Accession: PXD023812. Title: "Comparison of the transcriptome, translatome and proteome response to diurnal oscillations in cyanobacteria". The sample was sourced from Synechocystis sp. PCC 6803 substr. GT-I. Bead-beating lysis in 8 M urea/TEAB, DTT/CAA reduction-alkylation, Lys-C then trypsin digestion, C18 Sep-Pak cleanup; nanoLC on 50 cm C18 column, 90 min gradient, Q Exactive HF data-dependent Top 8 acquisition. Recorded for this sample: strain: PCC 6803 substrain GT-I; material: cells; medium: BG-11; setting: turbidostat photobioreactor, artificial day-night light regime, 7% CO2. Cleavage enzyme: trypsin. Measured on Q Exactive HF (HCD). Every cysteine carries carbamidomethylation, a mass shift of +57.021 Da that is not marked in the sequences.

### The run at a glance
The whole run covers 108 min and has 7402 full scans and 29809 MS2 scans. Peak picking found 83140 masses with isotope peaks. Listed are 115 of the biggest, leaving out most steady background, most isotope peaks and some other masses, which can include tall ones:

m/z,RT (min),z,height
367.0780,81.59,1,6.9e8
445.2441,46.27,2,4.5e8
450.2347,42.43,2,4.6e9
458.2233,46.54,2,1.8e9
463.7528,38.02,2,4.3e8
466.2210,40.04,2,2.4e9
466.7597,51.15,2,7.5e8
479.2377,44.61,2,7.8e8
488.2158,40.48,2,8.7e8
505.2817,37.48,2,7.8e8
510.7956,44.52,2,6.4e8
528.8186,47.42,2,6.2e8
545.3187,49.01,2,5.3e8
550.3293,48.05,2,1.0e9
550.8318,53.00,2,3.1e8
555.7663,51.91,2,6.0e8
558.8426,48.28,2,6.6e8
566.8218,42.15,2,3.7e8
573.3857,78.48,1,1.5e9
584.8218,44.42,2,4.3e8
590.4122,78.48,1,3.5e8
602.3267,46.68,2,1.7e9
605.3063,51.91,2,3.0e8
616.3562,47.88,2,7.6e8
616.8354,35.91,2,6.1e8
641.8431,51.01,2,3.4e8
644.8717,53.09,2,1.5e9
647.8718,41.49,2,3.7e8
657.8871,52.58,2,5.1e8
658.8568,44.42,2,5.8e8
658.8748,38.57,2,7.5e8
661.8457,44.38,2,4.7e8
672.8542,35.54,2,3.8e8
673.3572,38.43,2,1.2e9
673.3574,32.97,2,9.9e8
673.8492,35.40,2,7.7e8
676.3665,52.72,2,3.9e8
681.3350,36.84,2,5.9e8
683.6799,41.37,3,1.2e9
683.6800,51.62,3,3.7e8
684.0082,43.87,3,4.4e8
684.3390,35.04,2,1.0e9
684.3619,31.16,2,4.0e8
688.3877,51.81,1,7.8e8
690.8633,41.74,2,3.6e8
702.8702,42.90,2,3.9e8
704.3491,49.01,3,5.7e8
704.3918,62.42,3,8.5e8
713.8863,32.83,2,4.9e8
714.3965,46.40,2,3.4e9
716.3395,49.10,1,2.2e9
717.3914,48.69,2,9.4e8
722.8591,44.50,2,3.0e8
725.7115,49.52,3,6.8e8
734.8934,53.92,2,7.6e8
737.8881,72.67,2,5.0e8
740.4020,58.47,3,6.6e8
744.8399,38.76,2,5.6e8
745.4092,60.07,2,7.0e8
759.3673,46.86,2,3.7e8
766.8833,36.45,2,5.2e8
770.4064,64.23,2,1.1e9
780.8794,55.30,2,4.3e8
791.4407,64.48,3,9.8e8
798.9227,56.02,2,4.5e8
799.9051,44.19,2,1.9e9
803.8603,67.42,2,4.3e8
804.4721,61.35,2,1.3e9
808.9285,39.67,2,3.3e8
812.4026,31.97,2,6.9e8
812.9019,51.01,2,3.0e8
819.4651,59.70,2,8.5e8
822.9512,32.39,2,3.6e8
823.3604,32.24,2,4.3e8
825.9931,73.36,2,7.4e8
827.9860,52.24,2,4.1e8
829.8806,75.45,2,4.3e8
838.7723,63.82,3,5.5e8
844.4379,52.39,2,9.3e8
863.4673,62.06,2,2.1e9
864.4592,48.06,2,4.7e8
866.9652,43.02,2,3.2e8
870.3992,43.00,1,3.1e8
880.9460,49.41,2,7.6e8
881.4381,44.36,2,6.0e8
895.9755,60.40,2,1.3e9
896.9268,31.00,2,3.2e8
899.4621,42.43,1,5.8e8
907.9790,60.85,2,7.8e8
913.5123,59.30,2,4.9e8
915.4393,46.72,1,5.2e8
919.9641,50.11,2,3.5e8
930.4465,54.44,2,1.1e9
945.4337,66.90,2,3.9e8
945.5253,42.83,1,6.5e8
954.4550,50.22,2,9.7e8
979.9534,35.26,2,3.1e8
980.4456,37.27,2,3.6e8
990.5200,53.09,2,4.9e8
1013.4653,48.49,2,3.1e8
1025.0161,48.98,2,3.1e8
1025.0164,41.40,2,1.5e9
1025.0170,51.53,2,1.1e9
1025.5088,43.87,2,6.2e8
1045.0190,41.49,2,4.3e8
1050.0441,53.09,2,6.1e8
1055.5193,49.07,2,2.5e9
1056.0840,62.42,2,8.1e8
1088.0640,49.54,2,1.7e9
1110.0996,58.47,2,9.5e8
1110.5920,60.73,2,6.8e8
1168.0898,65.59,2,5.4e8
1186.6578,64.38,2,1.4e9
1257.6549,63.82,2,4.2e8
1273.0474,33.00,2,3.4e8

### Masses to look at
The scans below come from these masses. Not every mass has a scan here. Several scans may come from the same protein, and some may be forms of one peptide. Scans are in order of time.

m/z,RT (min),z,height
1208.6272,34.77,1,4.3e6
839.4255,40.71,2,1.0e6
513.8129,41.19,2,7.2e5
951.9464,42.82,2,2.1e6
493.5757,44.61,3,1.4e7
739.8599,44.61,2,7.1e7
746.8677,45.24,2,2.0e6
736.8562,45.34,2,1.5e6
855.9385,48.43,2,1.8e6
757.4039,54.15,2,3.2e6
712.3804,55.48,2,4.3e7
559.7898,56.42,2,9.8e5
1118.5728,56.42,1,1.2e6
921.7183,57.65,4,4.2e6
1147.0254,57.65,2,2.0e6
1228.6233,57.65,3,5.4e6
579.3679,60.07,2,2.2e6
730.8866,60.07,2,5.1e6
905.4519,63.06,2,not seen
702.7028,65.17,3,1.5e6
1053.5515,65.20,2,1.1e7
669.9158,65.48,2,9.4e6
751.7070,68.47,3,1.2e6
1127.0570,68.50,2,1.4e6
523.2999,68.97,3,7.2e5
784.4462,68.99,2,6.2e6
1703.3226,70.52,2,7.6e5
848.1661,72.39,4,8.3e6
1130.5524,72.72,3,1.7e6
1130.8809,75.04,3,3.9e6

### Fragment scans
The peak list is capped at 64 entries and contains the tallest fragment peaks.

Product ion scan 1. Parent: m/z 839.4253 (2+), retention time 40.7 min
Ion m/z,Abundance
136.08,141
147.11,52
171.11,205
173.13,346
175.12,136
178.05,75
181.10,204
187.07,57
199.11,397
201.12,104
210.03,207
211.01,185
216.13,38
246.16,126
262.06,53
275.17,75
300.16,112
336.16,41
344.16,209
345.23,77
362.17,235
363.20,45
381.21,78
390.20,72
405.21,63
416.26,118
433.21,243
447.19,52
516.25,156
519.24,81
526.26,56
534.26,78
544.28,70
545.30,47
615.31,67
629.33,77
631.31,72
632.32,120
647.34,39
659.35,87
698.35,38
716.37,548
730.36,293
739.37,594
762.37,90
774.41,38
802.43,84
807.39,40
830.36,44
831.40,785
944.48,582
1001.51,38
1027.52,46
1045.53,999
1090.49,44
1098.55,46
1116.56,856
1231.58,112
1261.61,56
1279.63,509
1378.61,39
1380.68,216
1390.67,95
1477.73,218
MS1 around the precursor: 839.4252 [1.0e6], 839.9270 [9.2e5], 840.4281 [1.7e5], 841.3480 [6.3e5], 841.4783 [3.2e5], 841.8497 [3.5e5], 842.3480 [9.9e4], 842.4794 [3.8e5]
Proposed peptides:
- SLPTYATLDGNEAVAR (confidence 0.99)
Fragment ions: Imm-Y (136.08), AV internal (171.11), a2 (173.13), y1 (175.12), PT-H2O internal (181.10), PT internal (199.11), b2 (201.12), y2 (246.16), EAV internal (300.16), TYA internal (336.16), PTY-H2O internal (344.16), y3 (345.23), PTY internal (362.17), b4-H2O (381.21), y4 (416.26), PTYA internal (433.21), PTYAT internal (534.26), b5-H2O (544.28), y5 (545.30), b6-H2O (615.31), y12-H2O(2+) (631.31), PTYATL internal (647.34), y6 (659.35), y7-H2O (698.35), y7 (716.37), y14-H2O(2+) (730.36), y14(2+) (739.37), y8 (831.40), y9 (944.48), y10-H2O (1027.52), y10 (1045.53), y11-H2O (1098.55), y11 (1116.56), y12-H2O (1261.61), y12 (1279.63), y13 (1380.68), y14 (1477.73)

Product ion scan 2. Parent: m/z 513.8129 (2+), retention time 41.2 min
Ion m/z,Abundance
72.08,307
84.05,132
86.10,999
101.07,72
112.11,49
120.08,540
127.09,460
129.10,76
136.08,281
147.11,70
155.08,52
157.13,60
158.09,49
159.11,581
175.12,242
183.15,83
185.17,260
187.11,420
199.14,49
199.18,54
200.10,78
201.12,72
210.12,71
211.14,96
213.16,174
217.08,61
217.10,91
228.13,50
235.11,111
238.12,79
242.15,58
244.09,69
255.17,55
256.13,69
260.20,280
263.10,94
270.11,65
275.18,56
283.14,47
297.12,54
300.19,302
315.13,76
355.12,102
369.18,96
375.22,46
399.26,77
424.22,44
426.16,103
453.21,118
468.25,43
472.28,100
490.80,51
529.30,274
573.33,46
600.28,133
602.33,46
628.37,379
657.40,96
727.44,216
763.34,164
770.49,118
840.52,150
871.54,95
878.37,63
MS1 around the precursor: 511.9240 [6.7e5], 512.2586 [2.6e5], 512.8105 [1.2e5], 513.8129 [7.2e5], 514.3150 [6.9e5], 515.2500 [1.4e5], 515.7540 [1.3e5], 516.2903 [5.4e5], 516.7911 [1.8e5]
Proposed peptides:
- SVIVVGPN(+0.98)LK (confidence 0.99)
Fragment ions: Imm-V (72.08), Imm-L/I (86.10), GP-CO internal (127.09), y1-H2O (129.10), y1 (147.11), GP internal (155.08), a2 (159.11), VI-CO internal (185.17), b2 (187.11), VV internal (199.14), VI internal (213.16), y2 (260.20), GPN(+0.98) internal (270.11), b3 (300.19), VGPN(+0.98) internal (369.18), y3 (375.22), b4 (399.26), y4 (472.28), y5 (529.30), y6 (628.37), y7 (727.44), y8 (840.52)

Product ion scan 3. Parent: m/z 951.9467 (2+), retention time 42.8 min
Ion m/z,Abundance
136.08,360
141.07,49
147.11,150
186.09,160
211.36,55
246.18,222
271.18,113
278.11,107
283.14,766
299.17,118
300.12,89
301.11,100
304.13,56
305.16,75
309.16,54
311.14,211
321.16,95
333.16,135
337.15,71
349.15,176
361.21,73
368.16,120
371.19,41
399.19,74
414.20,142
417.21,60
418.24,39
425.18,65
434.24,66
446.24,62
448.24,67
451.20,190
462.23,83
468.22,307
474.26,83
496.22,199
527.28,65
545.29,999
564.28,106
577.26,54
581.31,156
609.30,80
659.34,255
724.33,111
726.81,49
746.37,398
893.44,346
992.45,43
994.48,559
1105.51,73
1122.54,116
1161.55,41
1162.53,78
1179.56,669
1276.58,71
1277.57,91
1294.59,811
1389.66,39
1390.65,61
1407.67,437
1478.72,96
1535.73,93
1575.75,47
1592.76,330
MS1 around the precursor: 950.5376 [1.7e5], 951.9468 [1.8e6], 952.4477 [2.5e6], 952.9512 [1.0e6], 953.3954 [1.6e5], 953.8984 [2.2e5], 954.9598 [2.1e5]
Proposed peptides:
- FYGGALDGQTFSNPSDVK (confidence 0.99)
Fragment ions: Imm-Y (136.08), y1 (147.11), GQ internal (186.09), y2 (246.18), YGG internal (278.11), a2 (283.14), GGAL internal (299.17), PSD internal (300.12), DGQ internal (301.11), b2 (311.14), FSN internal (349.15), y3 (361.21), b3 (368.16), PSDV internal (399.19), LDGQ internal (414.20), b4 (425.18), y4 (448.24), a5 (468.22), b5 (496.22), y5-H2O (527.28), y5 (545.29), a6 (581.31), b6 (609.30), y6 (659.34), b7 (724.33), y7 (746.37), y8 (893.44), b10-H2O (992.45), y9 (994.48), y10-NH3 (1105.51), y10 (1122.54), y11-H2O (1161.55), y11-NH3 (1162.53), y11 (1179.56), y12-H2O (1276.58), y12-NH3 (1277.57), y12 (1294.59), y13-H2O (1389.66), y13-NH3 (1390.65), y13 (1407.67), y14 (1478.72), y15 (1535.73), y16 (1592.76)

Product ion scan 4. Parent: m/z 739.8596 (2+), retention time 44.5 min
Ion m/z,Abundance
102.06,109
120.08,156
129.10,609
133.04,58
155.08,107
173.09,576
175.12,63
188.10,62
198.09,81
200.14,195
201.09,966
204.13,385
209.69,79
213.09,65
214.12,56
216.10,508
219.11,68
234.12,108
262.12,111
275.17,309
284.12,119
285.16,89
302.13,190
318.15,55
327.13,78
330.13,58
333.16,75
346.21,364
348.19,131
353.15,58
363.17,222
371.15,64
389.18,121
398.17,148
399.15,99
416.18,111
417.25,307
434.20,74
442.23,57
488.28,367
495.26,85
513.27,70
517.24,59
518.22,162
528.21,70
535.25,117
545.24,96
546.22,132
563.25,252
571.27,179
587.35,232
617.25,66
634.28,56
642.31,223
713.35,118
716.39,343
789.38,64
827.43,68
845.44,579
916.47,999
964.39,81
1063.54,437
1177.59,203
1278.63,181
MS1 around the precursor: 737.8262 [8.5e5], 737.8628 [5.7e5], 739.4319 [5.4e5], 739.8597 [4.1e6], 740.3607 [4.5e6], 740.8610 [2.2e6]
Proposed peptides:
- AETNFAEEVAAAAKG (confidence 0.99)
Fragment ions: Imm-E (102.06), Imm-F (120.08), a2 (173.09), TN-CO internal (188.10), TN-H2O internal (198.09), AK internal (200.14), b2 (201.09), y2 (204.13), AAA internal (214.12), TN internal (216.10), FA internal (219.11), NF-CO internal (234.12), NF internal (262.12), y3 (275.17), b3-H2O (284.12), AAAA internal (285.16), b3 (302.13), AEE internal (330.13), NFA internal (333.16), y4 (346.21), TNF internal (363.17), b4-H2O (398.17), b4-NH3 (399.15), b4 (416.18), y5 (417.25), TNFA internal (434.20), y6 (488.28), a5 (535.25), b5-H2O (545.24), b5-NH3 (546.22), b5 (563.25), y7 (587.35), b6-NH3 (617.25), b6 (634.28), y8 (716.39), y9-H2O (827.43), y9 (845.44), y10 (916.47), y11 (1063.54), y12 (1177.59), y13 (1278.63)

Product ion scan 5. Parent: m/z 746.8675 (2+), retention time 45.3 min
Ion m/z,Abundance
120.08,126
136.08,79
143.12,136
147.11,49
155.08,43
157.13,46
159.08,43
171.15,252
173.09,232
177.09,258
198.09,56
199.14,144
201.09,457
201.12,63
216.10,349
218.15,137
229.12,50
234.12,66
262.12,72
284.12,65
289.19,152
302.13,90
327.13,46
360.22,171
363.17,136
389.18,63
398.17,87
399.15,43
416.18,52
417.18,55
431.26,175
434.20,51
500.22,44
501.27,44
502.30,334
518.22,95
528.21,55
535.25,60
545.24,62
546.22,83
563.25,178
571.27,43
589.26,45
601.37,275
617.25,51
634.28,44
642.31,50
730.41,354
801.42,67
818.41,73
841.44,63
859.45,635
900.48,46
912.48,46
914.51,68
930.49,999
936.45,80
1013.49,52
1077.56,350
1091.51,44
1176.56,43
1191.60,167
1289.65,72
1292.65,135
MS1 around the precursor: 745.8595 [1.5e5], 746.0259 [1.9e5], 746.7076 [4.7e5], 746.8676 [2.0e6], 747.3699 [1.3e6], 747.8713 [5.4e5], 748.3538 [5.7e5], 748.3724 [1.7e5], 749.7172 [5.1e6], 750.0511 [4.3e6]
Compared with scan 4, this peptide measures about 14.02 Da heavier. The peaks in common include that scan's b2, b3, b4, b5 and b6. Moved by the same mass: scan 4's y2 to 218.15, y3 to 289.19, y4 to 360.22, y5 to 431.26, y6 to 502.30.
Proposed peptides:
- AETNFAEEVAAAAK(+14.02)G (confidence 0.90)
Fragment ions: Imm-F (120.08), a2 (173.09), TN-H2O internal (198.09), b2 (201.09), y2-NH3 (201.12), TN internal (216.10), y2 (218.15), EV internal (229.12), NF-CO internal (234.12), NF internal (262.12), b3-H2O (284.12), y3 (289.19), b3 (302.13), y4 (360.22), TNF internal (363.17), b4-H2O (398.17), b4-NH3 (399.15), b4 (416.18), y5 (431.26), TNFA internal (434.20), y6 (502.30), a5 (535.25), b5-H2O (545.24), b5-NH3 (546.22), b5 (563.25), y7 (601.37), b6-NH3 (617.25), b6 (634.28), y8 (730.41), y9-H2O (841.44), y9 (859.45), y10-H2O (912.48), y10 (930.49), y11 (1077.56), y12 (1191.60), y13 (1292.65)

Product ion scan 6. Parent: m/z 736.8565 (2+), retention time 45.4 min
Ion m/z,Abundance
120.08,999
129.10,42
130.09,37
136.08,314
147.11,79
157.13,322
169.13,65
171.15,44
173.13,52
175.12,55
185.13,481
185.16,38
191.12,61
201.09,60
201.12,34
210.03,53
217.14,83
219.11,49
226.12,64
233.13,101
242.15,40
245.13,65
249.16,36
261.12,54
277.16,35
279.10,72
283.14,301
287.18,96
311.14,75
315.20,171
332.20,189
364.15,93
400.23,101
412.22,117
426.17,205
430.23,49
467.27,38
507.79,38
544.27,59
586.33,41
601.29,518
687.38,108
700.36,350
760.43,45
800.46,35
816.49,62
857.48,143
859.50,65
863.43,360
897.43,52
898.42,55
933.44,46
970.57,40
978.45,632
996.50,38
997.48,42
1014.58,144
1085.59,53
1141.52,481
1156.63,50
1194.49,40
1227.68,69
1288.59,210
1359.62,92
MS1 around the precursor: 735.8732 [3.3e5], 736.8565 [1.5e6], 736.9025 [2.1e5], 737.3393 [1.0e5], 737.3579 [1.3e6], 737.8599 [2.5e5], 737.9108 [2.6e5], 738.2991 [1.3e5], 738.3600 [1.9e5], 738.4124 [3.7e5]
Proposed peptides:
- LAFYDYVGNS(+27.99)PAK (confidence 0.90)
Fragment ions: Imm-F (120.08), y1-H2O (129.10), y1-NH3 (130.09), Imm-Y (136.08), y1 (147.11), a2 (157.13), b2 (185.13), AF-CO internal (191.12), y2-NH3 (201.12), AF internal (219.11), YD internal (279.10), FY-CO internal (283.14), FY internal (311.14), y3 (315.20), b3 (332.20), y4-H2O (412.22), FYD internal (426.17), y4 (430.23), y5 (544.27), y6 (601.29), y7 (700.36), y8 (863.43), y9 (978.45), y10 (1141.52), y11 (1288.59), y12 (1359.62)

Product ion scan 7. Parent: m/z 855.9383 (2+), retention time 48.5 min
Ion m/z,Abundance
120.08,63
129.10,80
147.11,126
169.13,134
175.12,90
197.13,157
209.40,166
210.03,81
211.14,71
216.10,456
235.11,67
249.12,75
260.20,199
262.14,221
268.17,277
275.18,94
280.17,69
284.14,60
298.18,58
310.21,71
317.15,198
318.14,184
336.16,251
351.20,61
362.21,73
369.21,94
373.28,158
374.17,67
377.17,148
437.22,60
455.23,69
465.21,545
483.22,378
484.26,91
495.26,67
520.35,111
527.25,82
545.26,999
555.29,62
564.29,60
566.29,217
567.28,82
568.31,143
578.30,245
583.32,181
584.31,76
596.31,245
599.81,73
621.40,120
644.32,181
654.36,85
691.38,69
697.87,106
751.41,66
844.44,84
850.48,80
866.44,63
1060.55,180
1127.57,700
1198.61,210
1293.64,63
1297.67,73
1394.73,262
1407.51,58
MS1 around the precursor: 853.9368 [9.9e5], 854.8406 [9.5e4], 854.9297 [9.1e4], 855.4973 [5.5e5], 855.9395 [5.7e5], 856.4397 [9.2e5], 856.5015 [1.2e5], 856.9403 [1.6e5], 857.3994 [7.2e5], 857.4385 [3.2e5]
Proposed peptides:
- TNTPVAPWTVVPAN(+0.98)DK (confidence 0.99)
Fragment ions: y1-H2O (129.10), y1 (147.11), PV-CO internal (169.13), PV internal (197.13), b2 (216.10), y2 (262.14), PVA internal (268.17), TPV-H2O internal (280.17), PW internal (284.14), TPV internal (298.18), b3 (317.15), TPVA internal (369.21), y3 (377.17), PWTV internal (484.26), b5-H2O (495.26), y5-H2O (527.25), y5 (545.26), y10-H2O(2+) (555.29), y10(2+) (564.29), b6-H2O (566.29), b6-NH3 (567.28), PWTVV internal (583.32), b6 (584.31), y11(2+) (599.81), y6 (644.32), y13(2+) (697.87), y8 (844.44), y10 (1127.57), y11 (1198.61), y12 (1297.67), y13 (1394.73)

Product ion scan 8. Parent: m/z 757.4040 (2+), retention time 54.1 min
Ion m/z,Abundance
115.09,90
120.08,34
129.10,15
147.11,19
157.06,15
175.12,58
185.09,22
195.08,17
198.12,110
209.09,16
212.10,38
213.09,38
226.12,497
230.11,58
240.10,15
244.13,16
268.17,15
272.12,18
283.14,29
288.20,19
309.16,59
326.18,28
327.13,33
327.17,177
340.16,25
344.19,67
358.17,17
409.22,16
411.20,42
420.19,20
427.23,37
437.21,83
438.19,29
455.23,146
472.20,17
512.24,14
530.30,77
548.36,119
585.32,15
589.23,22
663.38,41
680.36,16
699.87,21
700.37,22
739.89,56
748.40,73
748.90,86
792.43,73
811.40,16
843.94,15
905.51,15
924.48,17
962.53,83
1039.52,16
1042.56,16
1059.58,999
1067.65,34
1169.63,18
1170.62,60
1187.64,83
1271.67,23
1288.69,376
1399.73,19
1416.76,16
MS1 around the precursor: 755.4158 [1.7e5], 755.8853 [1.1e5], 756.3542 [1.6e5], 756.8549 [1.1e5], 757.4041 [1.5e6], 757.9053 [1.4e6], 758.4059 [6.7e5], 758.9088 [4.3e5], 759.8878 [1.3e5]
Proposed peptides:
- PQTQPGIEDFLLR (confidence 0.99)
Fragment ions: Imm-F (120.08), y1 (175.12), a2 (198.12), b2-NH3 (209.09), QT-H2O internal (212.10), b2 (226.12), QT internal (230.11), PGI internal (268.17), QPG internal (283.14), y2 (288.20), b3-H2O (309.16), b3 (327.17), QTQ-H2O internal (340.16), QTQ internal (358.17), a4 (427.23), b4-H2O (437.21), b4-NH3 (438.19), b4 (455.23), PGIED internal (512.24), y9(2+) (530.30), y4 (548.36), y10-H2O(2+) (585.32), y5 (663.38), y12-H2O(2+) (699.87), y12-H2O(2+) isotope (700.37), precursor-H2O(2+) (748.40), precursor-NH3(2+) (748.90), y6 (792.43), y7 (905.51), y8 (962.53), y9-NH3 (1042.56), y9 (1059.58), y10-H2O (1169.63), y10-NH3 (1170.62), y10 (1187.64), y11-NH3 (1271.67), y11 (1288.69), y12-NH3 (1399.73), y12 (1416.76)

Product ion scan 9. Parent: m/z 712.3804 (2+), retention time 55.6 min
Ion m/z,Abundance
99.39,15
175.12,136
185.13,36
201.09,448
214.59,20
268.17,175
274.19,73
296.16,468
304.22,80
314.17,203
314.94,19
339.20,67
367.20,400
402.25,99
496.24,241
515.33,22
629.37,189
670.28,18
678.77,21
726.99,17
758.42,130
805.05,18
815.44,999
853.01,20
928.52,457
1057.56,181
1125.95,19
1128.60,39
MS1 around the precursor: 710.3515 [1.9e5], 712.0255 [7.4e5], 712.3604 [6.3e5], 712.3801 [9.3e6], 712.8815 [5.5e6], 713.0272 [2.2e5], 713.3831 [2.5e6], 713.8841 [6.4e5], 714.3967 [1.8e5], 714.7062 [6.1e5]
Proposed peptides:
- (-17.03)-QAIAELGENIQVR (confidence 0.99)
Fragment ions: y1 (175.12), AI internal (185.13), AE internal (201.09), a3 (268.17), y2 (274.19), b3 (296.16), IAE internal (314.17), a4 (339.20), b4 (367.20), y3 (402.25), b5 (496.24), y4 (515.33), y5 (629.37), y6 (758.42), y7 (815.44), y8 (928.52), y9 (1057.56), y10 (1128.60)

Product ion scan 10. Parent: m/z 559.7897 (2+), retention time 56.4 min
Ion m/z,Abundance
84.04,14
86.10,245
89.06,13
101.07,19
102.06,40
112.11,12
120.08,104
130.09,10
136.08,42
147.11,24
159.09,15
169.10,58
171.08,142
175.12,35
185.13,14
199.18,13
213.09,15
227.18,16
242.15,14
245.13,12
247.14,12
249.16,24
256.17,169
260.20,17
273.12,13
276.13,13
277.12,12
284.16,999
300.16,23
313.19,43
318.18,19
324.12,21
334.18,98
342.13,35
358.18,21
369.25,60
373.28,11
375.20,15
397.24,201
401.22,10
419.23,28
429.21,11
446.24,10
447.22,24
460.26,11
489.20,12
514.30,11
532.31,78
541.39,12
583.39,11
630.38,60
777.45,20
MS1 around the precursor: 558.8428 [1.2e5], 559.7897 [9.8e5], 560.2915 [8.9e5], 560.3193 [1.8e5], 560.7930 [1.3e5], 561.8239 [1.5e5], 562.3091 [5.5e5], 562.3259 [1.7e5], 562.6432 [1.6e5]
Proposed peptides:
- (-17.03)-QTEFAGELLK (confidence 0.99)
Fragment ions: a1 (84.04), Imm-L/I (86.10), Imm-Q (101.07), Imm-E (102.06), Imm-F (120.08), y1-NH3 (130.09), y1 (147.11), b2 (213.09), y2 (260.20), b3-H2O (324.12), b3 (342.13), y3 (373.28), b4 (489.20), y6 (630.38), y7 (777.45)

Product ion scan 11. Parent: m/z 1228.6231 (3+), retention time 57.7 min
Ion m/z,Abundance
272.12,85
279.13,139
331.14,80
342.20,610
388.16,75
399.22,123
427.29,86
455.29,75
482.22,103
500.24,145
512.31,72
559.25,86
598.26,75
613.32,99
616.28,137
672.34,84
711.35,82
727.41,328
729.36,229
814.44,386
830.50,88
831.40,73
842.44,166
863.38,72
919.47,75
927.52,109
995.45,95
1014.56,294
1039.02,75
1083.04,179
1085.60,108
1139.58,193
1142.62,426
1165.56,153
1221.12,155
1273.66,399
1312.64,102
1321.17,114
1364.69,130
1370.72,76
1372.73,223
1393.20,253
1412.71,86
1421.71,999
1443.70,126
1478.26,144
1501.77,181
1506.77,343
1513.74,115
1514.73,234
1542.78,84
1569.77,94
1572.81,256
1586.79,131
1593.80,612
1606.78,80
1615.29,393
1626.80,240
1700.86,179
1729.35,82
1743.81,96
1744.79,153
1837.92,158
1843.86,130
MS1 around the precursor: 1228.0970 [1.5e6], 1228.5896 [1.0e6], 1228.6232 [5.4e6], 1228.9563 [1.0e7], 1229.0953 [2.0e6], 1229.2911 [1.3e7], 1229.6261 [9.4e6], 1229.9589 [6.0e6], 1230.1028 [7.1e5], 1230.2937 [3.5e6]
Proposed peptides:
- ILDLGCGIGGSSLYLAQQHQAEVMGASLSPVQVER (confidence 0.99)
Fragment ions: LGC internal (331.14), b3 (342.20), LGCG internal (388.16), LDLG internal (399.22), a4 (427.29), b4 (455.29), b5 (512.31), b6 (672.34), b7-H2O (711.35), y6 (727.41), b7 (729.36), y7 (814.44), b8 (842.44), y17(2+) (919.47), y8 (927.52), y9 (1014.56), y19-NH3(2+) (1039.02), y20(2+) (1083.04), y10 (1085.60), y21(2+) (1139.58), y11 (1142.62), y22(2+) (1221.12), y12 (1273.66), y24(2+) (1321.17), y25(2+) (1364.69), y13 (1372.73), y26(2+) (1393.20), y27-H2O(2+) (1412.71), y27(2+) (1421.71), y28(2+) (1478.26), y14 (1501.77), y29(2+) (1506.77), y15 (1572.81), y30(2+) (1586.79), y31-NH3(2+) (1606.78), y31(2+) (1615.29), y16 (1700.86), y33(2+) (1729.35), y17 (1837.92)

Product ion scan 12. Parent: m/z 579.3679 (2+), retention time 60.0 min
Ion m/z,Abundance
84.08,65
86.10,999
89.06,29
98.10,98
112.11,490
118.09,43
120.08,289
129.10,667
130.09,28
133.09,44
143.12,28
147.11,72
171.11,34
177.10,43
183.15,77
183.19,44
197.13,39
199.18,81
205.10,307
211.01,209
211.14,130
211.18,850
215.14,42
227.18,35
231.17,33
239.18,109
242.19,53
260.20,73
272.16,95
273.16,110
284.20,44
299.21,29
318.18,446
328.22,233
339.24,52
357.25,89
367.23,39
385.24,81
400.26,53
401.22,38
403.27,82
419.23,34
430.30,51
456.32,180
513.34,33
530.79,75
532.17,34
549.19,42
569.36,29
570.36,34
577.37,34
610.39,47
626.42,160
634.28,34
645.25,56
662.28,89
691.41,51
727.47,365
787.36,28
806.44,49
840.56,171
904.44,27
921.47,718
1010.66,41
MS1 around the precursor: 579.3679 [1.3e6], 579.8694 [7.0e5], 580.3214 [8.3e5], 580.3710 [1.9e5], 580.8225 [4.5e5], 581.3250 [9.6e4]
Proposed peptides:
- FGLLTGIKPLV (confidence 0.99)
Fragment ions: Imm-K-NH3 (84.08), Imm-L/I (86.10), y1 (118.09), Imm-F (120.08), a2 (177.10), b2 (205.10), y2 (231.17), LTG internal (272.16), GLL internal (284.20), GIK internal (299.21), b3 (318.18), y3 (328.22), IKP internal (339.24), GLLT internal (385.24), TGIK internal (400.26), y4 (456.32), precursor-H2O(2+) (570.36), y6 (626.42), y7 (727.47), y8 (840.56), y10 (1010.66)

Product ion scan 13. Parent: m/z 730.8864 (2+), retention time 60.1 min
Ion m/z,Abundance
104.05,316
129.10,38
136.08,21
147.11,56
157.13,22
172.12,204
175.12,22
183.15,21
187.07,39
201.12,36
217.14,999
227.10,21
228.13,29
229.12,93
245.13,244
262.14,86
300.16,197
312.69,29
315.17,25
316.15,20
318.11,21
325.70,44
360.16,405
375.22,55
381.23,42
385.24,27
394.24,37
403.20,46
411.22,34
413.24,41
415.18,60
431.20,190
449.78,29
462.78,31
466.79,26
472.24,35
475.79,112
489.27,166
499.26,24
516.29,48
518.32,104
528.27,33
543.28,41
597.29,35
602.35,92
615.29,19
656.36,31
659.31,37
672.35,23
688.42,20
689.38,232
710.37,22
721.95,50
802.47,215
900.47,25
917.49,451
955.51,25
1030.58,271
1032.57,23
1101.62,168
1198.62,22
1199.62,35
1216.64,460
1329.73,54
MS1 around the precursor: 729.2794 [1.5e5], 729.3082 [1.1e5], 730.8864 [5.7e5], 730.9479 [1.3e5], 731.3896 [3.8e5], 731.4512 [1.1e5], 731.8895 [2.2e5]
Proposed peptides:
- MLDALDLSLNLDK (confidence 0.99)
Fragment ions: Imm-M (104.05), y1-H2O (129.10), y1 (147.11), DA internal (187.07), LS internal (201.12), a2 (217.14), LN internal (228.13), LD internal (229.12), b2 (245.13), y2 (262.14), LDA internal (300.16), SLN internal (315.17), DLS internal (316.15), b3 (360.16), y3 (375.22), a4 (403.20), LDAL internal (413.24), DALD internal (415.18), b4 (431.20), y4-NH3 (472.24), y4 (489.27), y5 (602.35), y12-H2O(2+) (656.36), b6 (659.31), y6-NH3 (672.35), y6 (689.38), y7 (802.47), y8-NH3 (900.47), y8 (917.49), y9 (1030.58), y10 (1101.62), b11 (1199.62), y11 (1216.64), y12 (1329.73)

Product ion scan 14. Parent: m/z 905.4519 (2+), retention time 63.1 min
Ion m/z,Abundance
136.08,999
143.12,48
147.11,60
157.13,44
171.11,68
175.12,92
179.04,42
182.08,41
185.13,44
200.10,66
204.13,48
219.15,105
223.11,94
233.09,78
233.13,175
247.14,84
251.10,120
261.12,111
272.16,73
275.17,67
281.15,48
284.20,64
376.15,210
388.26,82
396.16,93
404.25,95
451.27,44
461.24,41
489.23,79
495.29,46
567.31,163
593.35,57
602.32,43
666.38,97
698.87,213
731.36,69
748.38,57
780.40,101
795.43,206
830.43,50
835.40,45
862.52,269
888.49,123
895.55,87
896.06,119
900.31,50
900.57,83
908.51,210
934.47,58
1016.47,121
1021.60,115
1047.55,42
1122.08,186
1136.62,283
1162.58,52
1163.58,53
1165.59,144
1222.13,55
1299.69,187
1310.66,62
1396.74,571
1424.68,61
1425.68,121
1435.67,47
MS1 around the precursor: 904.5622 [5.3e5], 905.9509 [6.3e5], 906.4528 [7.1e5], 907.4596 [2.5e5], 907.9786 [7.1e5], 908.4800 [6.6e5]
Proposed peptides:
- YSYPYDLLEVYGSLK (confidence 0.99)
Fragment ions: Imm-Y (136.08), y1 (147.11), a2 (223.11), b2-H2O (233.09), YP-CO internal (233.13), b2 (251.10), YP internal (261.12), PYD internal (376.15), b3-H2O (396.16), y4 (404.25), PYDL internal (489.23), y5 (567.31), PYDLL internal (602.32), y6 (666.38), y12(2+) (698.87), PYDLLE internal (731.36), y13(2+) (780.40), y7 (795.43), y8 (908.51), y9 (1021.60), y10 (1136.62), y11 (1299.69), y12 (1396.74)

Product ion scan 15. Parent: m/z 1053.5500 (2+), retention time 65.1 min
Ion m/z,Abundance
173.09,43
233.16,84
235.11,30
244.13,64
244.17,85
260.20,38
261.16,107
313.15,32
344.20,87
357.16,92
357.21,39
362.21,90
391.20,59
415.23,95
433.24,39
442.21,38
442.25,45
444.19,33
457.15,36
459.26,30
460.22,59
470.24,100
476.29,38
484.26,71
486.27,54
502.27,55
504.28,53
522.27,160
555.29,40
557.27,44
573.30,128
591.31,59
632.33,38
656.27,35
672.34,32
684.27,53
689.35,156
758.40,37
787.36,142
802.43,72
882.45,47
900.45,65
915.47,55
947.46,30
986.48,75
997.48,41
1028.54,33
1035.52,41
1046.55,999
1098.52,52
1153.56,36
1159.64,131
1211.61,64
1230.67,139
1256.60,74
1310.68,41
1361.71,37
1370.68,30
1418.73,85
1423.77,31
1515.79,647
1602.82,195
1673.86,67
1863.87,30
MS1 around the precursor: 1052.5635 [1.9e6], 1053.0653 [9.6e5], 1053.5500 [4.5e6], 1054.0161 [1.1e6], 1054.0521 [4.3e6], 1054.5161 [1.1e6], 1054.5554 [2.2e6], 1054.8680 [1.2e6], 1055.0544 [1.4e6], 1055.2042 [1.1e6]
Proposed peptides:
- FLTAASPGMAIPFLGGAEDIK (confidence 0.99)
Fragment ions: TA internal (173.09), a2 (233.16), TAA internal (244.13), y2 (260.20), b2 (261.16), ASPG internal (313.15), b3-H2O (344.20), PGMA internal (357.16), y3-H2O (357.21), b3 (362.21), b4-H2O (415.23), b4 (433.24), PGMAI internal (470.24), a5 (476.29), b5-H2O (486.27), b5 (504.28), b6-H2O (573.30), b6 (591.31), y6 (632.33), y7 (689.35), y15(2+) (758.40), y8 (802.43), b10 (947.46), y10-H2O (1028.54), y10 (1046.55), y11 (1159.64), y12 (1230.67), y13 (1361.71), y14 (1418.73), y15 (1515.79), y17 (1673.86)

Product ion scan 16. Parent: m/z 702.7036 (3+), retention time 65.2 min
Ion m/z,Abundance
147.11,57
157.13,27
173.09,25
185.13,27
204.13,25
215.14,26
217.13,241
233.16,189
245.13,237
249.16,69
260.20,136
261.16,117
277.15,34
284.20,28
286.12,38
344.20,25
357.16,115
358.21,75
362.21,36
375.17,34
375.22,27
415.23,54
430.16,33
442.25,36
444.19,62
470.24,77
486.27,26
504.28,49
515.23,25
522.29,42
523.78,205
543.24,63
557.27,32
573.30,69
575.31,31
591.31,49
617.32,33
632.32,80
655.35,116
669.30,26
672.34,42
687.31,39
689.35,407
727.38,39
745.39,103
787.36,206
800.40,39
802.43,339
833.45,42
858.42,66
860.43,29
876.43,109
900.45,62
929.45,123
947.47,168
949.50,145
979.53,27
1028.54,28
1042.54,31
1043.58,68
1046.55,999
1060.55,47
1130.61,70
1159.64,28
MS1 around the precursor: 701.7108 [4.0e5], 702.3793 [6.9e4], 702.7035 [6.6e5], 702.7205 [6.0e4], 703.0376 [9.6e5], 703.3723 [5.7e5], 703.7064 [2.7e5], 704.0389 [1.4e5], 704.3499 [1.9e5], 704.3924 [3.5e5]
Same neutral mass as scan 15, at another charge and at about the same time. The peaks in common include that scan's b6, b10, y2, y6, y7, y8, y10 and y11.
Proposed peptides:
- FLTAASPGMAIPFLGGAEDIK (confidence 0.99)
Fragment ions: y1 (147.11), AI-CO internal (157.13), TA internal (173.09), AI internal (185.13), LT internal (215.14), PF-CO internal (217.13), a2 (233.16), PF internal (245.13), y2 (260.20), b2 (261.16), PGM internal (286.12), b3-H2O (344.20), PGMA internal (357.16), IPF internal (358.21), b3 (362.21), y3 (375.22), b4-H2O (415.23), PGMAI internal (470.24), b5-H2O (486.27), y10(2+) (523.78), b6-H2O (573.30), y5 (575.31), b6 (591.31), y6 (632.32), y7 (689.35), b8-H2O (727.38), b8 (745.39), y8 (802.43), b9-H2O (858.42), b9 (876.43), b10-H2O (929.45), b10 (947.47), y9 (949.50), y10-H2O (1028.54), b11-H2O (1042.54), y10 (1046.55), b11 (1060.55), y11 (1159.64)

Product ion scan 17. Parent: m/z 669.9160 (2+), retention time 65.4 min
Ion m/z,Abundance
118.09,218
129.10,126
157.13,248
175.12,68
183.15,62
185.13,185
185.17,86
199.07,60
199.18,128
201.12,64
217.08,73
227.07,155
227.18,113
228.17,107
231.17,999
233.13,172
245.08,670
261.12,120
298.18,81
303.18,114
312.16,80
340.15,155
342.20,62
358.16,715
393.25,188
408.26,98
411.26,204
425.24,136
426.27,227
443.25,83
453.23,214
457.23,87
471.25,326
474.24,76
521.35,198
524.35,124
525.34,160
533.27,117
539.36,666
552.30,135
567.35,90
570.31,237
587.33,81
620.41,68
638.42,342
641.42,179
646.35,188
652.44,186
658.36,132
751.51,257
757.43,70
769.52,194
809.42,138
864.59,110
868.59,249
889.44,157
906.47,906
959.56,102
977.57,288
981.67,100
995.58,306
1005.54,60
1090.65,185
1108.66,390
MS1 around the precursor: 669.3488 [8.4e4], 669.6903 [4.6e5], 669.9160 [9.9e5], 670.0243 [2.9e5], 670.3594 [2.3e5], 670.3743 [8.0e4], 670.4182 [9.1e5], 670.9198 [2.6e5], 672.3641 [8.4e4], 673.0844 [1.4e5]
Proposed peptides:
- EDLIVKPLSILV (confidence 0.99)
Fragment ions: y1 (118.09), LI-CO internal (199.18), LS internal (201.12), a2 (217.08), b2-H2O (227.07), LI internal (227.18), VK internal (228.17), y2 (231.17), b2 (245.08), PLS internal (298.18), b3-H2O (340.15), DLI internal (342.20), b3 (358.16), PLSI internal (411.26), KPLS internal (426.27), a4 (443.25), b4-H2O (453.23), b4 (471.25), PLSIL internal (524.35), b5-H2O (552.30), b5 (570.31), y6 (641.42), y7-H2O (751.51), y7 (769.52), y8 (868.59), b9-H2O (977.57), y9 (981.67), b9 (995.58), b10-H2O (1090.65), b10 (1108.66)
Apparently also in the isolation window: ALLDFSNQLVPYLTEQR (3+), giving y1 (175.12), b2 (185.13), y2 (303.18), y4 (533.27), y5 (646.35), y6 (809.42), b8 (889.44), y7 (906.47), y8 (1005.54)

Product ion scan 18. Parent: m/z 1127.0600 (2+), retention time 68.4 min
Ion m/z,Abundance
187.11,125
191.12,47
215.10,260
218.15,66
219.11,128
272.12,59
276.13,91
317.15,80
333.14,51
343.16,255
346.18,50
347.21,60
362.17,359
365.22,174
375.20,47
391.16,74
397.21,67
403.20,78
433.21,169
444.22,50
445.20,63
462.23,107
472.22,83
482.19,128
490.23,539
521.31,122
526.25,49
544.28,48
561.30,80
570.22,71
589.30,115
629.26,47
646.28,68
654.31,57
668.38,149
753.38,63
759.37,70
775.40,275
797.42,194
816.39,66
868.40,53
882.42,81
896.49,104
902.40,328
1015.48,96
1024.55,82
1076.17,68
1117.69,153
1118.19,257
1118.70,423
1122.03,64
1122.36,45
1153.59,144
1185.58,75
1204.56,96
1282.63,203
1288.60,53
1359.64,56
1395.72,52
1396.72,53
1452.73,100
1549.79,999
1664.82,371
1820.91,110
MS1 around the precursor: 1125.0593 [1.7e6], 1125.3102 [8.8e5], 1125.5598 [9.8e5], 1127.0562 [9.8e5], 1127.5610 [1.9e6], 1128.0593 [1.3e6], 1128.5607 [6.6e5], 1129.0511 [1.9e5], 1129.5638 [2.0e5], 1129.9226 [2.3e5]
Proposed peptides:
- DVFAGVDPGLEEQVEFGVFAK (confidence 0.99)
Fragment ions: a2 (187.11), FA-CO internal (191.12), b2 (215.10), y2 (218.15), FA internal (219.11), GVD internal (272.12), FAG internal (276.13), AGVD internal (343.16), y3-H2O (347.21), b3 (362.17), y3 (365.22), VFAG internal (375.20), PGLE internal (397.21), b4 (433.21), a5 (462.23), b5-H2O (472.22), b5 (490.23), y5 (521.31), PGLEE internal (526.25), a6 (561.30), b6 (589.30), PGLEEQ internal (654.31), y6 (668.38), y14(2+) (775.40), y7 (797.42), y8 (896.49), y9 (1024.55), y10 (1153.59), y11 (1282.63), y12 (1395.72), y12 isotope (1396.72), y13 (1452.73), y14 (1549.79), y15 (1664.82), y17 (1820.91)
Apparently also in the isolation window: NPAEYALGPYQPITTELYACILPQGDGDWK (3+), giving b6 (646.28), b7 (759.37), b8 (816.39), y8 (902.40), y9 (1015.48), b11 (1204.56), y11 (1288.60), y12 (1359.64)

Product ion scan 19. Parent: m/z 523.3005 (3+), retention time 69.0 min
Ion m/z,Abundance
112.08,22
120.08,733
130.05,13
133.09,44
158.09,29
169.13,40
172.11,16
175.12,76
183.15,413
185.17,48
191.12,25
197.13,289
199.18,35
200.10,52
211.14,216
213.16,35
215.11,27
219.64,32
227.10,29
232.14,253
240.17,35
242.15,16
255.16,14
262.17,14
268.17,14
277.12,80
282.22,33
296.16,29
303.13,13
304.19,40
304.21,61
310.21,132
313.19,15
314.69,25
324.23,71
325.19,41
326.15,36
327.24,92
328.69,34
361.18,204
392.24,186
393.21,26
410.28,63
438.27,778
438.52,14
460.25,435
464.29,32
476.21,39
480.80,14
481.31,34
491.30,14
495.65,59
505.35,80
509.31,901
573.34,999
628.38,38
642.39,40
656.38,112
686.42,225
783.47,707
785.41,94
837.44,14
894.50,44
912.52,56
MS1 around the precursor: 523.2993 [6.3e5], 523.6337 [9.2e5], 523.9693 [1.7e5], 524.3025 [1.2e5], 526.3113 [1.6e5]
Proposed peptides:
- (+26.02)-LGIQAFEPILVEGR (confidence 0.90)
Fragment ions: Imm-F (120.08), y1-NH3 (158.09), a2 (169.13), QA-CO internal (172.11), y1 (175.12), PI-CO internal (183.15), LV-CO internal (185.17), b2 (197.13), QA internal (200.10), PI internal (211.14), LV internal (213.16), y2-NH3 (215.11), EP internal (227.10), y2 (232.14), IQ internal (242.15), FE internal (277.12), a3 (282.22), b3 (310.21), IQA internal (313.19), PIL internal (324.23), y3 (361.18), y7(2+) (392.24), a4 (410.28), b4 (438.27), y4 (460.25), QAFE internal (476.21), b5-H2O (491.30), b5 (509.31), y5 (573.34), a6 (628.38), b6 (656.38), y6 (686.42), y7 (783.47), y8-H2O (894.50), y8 (912.52)

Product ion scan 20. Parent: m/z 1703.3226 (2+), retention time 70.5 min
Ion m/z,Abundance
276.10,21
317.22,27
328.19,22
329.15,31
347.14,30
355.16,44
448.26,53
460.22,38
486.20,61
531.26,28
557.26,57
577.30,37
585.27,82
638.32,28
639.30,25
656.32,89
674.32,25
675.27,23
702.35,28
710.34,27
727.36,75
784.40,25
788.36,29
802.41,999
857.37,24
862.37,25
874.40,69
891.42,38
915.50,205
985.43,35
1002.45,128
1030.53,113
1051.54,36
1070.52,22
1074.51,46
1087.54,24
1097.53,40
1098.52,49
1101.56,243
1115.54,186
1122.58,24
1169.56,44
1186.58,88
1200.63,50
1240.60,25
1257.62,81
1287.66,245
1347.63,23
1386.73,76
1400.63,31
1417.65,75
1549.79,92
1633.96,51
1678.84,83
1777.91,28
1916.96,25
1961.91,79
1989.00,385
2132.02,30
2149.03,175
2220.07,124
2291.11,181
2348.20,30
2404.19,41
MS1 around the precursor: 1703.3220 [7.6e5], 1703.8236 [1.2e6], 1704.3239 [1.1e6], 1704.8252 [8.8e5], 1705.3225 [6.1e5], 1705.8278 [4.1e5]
Proposed peptides:
- DLVNDVAM(+15.99)QIAACPNVEYVSVADIPQEMVAK (confidence 0.99)
Fragment ions: M(+15.99)Q internal (276.10), y3 (317.22), b3 (328.19), VND internal (329.15), AM(+15.99)Q internal (347.14), PQE internal (355.16), y4 (448.26), AM(+15.99)QI internal (460.22), PQEM internal (486.20), b5 (557.26), y5 (577.30), PQEMV internal (585.27), b6-H2O (638.32), b6-NH3 (639.30), b6 (656.32), PNVEYV internal (702.35), b7-NH3 (710.34), b7 (727.36), y7-H2O (784.40), y7 (802.41), b8-NH3 (857.37), b8 (874.40), y8 (915.50), b9-NH3 (985.43), b9 (1002.45), y9 (1030.53), b10-CH4SO (1051.54), a10 (1087.54), b10-H2O (1097.53), b10-NH3 (1098.52), y10 (1101.56), b10 (1115.54), b11-CH4SO (1122.58), b11 (1186.58), y11 (1200.63), b12-NH3 (1240.60), b12 (1257.62), y12 (1287.66), y13 (1386.73), b13-NH3 (1400.63), b13 (1417.65), y14 (1549.79), y15 (1678.84), y16 (1777.91), y18 (1989.00), y19-NH3 (2132.02), y19 (2149.03), y20 (2220.07), y21 (2291.11), y22 (2404.19)

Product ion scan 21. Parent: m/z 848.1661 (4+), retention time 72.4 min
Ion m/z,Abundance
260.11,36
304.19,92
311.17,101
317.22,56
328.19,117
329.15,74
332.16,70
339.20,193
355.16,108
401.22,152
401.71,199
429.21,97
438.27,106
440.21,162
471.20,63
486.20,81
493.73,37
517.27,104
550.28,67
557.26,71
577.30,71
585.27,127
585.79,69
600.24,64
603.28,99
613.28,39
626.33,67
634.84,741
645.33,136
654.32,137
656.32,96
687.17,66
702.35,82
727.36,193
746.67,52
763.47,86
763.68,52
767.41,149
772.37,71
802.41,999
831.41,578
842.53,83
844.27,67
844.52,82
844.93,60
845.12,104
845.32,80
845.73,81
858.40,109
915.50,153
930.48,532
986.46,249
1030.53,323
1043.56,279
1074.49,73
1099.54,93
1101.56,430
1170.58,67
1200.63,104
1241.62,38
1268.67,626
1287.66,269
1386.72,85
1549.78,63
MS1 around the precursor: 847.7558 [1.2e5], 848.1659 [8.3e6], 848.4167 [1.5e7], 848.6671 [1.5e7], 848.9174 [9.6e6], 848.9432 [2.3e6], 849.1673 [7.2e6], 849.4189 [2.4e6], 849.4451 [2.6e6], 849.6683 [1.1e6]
Relative to scan 20, the neutral mass is about 16.00 Da lighter. The peaks in common include that scan's y7, y8, y9, y10, y11, y12, y13 and y14. Shifted by that mass: that scan's b8 to 858.40, b9 to 986.46, b10 to 1099.54, b11 to 1170.58, b12 to 1241.62.
Proposed peptides:
- DLVNDVAMQIAACPNVEYVSVADIPQEMVAK (confidence 0.99)
Fragment ions: MQ internal (260.11), PNV internal (311.17), y3 (317.22), b3 (328.19), VND internal (329.15), IPQ internal (339.20), PQE internal (355.16), y7(2+) (401.71), PNVE internal (440.21), CPNV internal (471.20), PQEM internal (486.20), b5 (557.26), y5 (577.30), PQEMV internal (585.27), PNVEY internal (603.28), PNVEYV internal (702.35), b7 (727.36), y7 (802.41), y15-NH3(2+) (831.41), b8 (858.40), y8 (915.50), b9 (986.46), y9 (1030.53), b10 (1099.54), y10 (1101.56), b11 (1170.58), y11 (1200.63), b12 (1241.62), y12 (1287.66), y13 (1386.72), y14 (1549.78)

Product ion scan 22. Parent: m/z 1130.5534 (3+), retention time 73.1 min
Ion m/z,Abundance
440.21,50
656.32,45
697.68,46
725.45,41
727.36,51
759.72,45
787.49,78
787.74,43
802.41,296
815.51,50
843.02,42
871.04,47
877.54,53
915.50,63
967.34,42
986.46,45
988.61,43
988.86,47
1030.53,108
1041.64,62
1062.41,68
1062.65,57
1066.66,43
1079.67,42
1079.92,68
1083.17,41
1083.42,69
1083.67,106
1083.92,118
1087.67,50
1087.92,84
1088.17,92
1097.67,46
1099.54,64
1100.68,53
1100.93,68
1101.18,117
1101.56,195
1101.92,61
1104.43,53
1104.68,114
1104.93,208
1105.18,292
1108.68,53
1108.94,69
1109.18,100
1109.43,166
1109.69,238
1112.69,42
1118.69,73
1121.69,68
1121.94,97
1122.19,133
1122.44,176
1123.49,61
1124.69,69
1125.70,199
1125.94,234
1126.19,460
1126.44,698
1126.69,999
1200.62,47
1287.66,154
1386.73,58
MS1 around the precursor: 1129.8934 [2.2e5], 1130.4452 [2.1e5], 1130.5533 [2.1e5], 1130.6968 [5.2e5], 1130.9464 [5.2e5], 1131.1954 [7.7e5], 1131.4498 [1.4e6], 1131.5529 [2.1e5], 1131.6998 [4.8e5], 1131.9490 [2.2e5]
The same neutral mass as scan 21, at another charge. Shared peaks include that scan's b10, y7, y8, y9, y10, y11, y12 and y13.
Proposed peptides:
- DLVNDVAMQIAACPNVEYVSVADIPQEMVAK (confidence 0.90)
Fragment ions: b6 (656.32), b7 (727.36), y7 (802.41), y8 (915.50), b9 (986.46), y9 (1030.53), b10 (1099.54), y10 (1101.56), y11 (1200.62), y12 (1287.66), y13 (1386.73)

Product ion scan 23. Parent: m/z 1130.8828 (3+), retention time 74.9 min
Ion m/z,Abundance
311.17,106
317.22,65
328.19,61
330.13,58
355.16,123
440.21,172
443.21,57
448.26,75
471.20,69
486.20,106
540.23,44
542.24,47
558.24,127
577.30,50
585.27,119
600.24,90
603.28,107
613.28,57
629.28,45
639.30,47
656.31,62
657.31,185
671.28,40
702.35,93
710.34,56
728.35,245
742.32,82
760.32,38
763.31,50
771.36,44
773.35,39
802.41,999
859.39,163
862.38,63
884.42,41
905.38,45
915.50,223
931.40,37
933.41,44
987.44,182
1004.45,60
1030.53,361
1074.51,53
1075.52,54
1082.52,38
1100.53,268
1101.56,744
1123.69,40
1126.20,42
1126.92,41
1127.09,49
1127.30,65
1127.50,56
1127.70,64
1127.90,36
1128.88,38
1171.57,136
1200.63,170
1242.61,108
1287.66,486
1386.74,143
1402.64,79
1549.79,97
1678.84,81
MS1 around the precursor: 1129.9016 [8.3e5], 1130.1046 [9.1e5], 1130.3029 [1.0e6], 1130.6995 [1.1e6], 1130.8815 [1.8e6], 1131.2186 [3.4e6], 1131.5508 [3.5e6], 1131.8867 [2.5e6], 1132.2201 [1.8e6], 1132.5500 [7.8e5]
Relative to scan 22, the neutral mass is about 0.99 Da heavier. Recurring here: that scan's y7, y8, y9, y10, y11, y12 and y13. Shifted by that mass: scan 22's b6 to 657.31, b7 to 728.35, b9 to 987.44, b10 to 1100.53.
Proposed peptides:
- DLVN(+0.98)DVAMQIAACPNVEYVSVADIPQEMVAK (confidence 0.98)
Fragment ions: PNV internal (311.17), y3 (317.22), b3 (328.19), VN(+0.98)D internal (330.13), PQE internal (355.16), PNVE internal (440.21), b4 (443.21), y4 (448.26), CPNV internal (471.20), PQEM internal (486.20), b5-H2O (540.23), b5 (558.24), y5 (577.30), PQEMV internal (585.27), PNVEY internal (603.28), b6-H2O (639.30), PQEMVA internal (656.31), b6 (657.31), PNVEYV internal (702.35), b7-H2O (710.34), b7 (728.35), y7 (802.41), b8 (859.39), y8 (915.50), b9 (987.44), y9 (1030.53), b10-H2O (1082.52), b10 (1100.53), y10 (1101.56), b11 (1171.57), y11 (1200.63), b12 (1242.61), y12 (1287.66), y13 (1386.74), b13 (1402.64), y14 (1549.79), y15 (1678.84)

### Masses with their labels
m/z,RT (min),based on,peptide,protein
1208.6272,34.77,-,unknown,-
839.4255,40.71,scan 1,SLPTYATLDGNEAVAR,nifJ
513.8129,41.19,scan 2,SVIVVGPN(+0.98)LK,rpoC1
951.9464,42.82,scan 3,FYGGALDGQTFSNPSDVK,psbB
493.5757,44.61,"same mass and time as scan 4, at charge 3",AETNFAEEVAAAAKG,tsf
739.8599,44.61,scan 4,AETNFAEEVAAAAKG,tsf
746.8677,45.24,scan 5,AETNFAEEVAAAAK(+14.02)G,tsf
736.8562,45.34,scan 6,LAFYDYVGNS(+27.99)PAK,psbB
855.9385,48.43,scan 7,TNTPVAPWTVVPAN(+0.98)DK,Slr1363 protein (P73537)
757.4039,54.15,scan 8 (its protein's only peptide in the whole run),PQTQPGIEDFLLR,corA (rests on one peptide)
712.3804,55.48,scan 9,(-17.03)-QAIAELGENIQVR,tsf
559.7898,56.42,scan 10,(-17.03)-QTEFAGELLK,nifJ
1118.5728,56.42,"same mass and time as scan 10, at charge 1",(-17.03)-QTEFAGELLK,nifJ
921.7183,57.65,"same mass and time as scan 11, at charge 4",ILDLGCGIGGSSLYLAQQHQAEVMGASLSPVQVER,erg6
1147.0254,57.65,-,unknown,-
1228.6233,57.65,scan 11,ILDLGCGIGGSSLYLAQQHQAEVMGASLSPVQVER,erg6
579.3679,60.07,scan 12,FGLLTGIKPLV,erg6
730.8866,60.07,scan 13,MLDALDLSLNLDK,Slr1363 protein (P73537)
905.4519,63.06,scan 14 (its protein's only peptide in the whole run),YSYPYDLLEVYGSLK,Slr1071 protein (P72907) (rests on one peptide)
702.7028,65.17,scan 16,FLTAASPGMAIPFLGGAEDIK,gpx1
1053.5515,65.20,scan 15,FLTAASPGMAIPFLGGAEDIK,gpx1
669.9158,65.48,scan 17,EDLIVKPLSILV,ssr1765
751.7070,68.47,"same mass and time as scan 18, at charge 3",DVFAGVDPGLEEQVEFGVFAK,psbB
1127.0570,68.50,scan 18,DVFAGVDPGLEEQVEFGVFAK,psbB
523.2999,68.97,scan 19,(+26.02)-LGIQAFEPILVEGR,rpoC1
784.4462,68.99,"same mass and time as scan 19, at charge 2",(+26.02)-LGIQAFEPILVEGR,rpoC1
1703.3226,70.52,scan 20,DLVNDVAM(+15.99)QIAACPNVEYVSVADIPQEMVAK,tsf
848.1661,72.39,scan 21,DLVNDVAMQIAACPNVEYVSVADIPQEMVAK,tsf
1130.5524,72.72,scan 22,DLVNDVAMQIAACPNVEYVSVADIPQEMVAK,tsf
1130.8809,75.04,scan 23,DLVN(+0.98)DVAMQIAACPNVEYVSVADIPQEMVAK,tsf

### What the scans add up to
- Scans 1 and 10: 2 peptides of Putative pyruvate-flavodoxin oxidoreductase (nifJ, P52965). These scans cover residues 2-17 and 894-903 of its 1199 residues.
- Scans 2 and 19: 2 peptides of DNA-directed RNA polymerase subunit gamma (rpoC1, P74177). These scans cover residues 360-369 and 439-452 of its 626 residues.
- Scans 3, 6 and 18: 3 peptides of Photosystem II CP47 reaction center protein (psbB, P05429). These scans cover residues 309-321, 401-418 and 477-497 of its 507 residues.
- Scans 4, 5, 9, 20, 21, 22 and 23: 3 peptides of Elongation factor Ts (tsf, P74070). These scans cover residues 93-123, 178-190 and 204-218 of its 218 residues.
- Scans 7 and 13: 2 peptides of Slr1363 protein (slr1363, P73537). These scans cover residues 1-13 and 460-475 of its 500 residues.
- Scans 11 and 12: 2 peptides of Delta(24)-sterol C-methyltransferase (erg6, Q55809). These scans cover residues 98-132 and 307-317 of its 317 residues.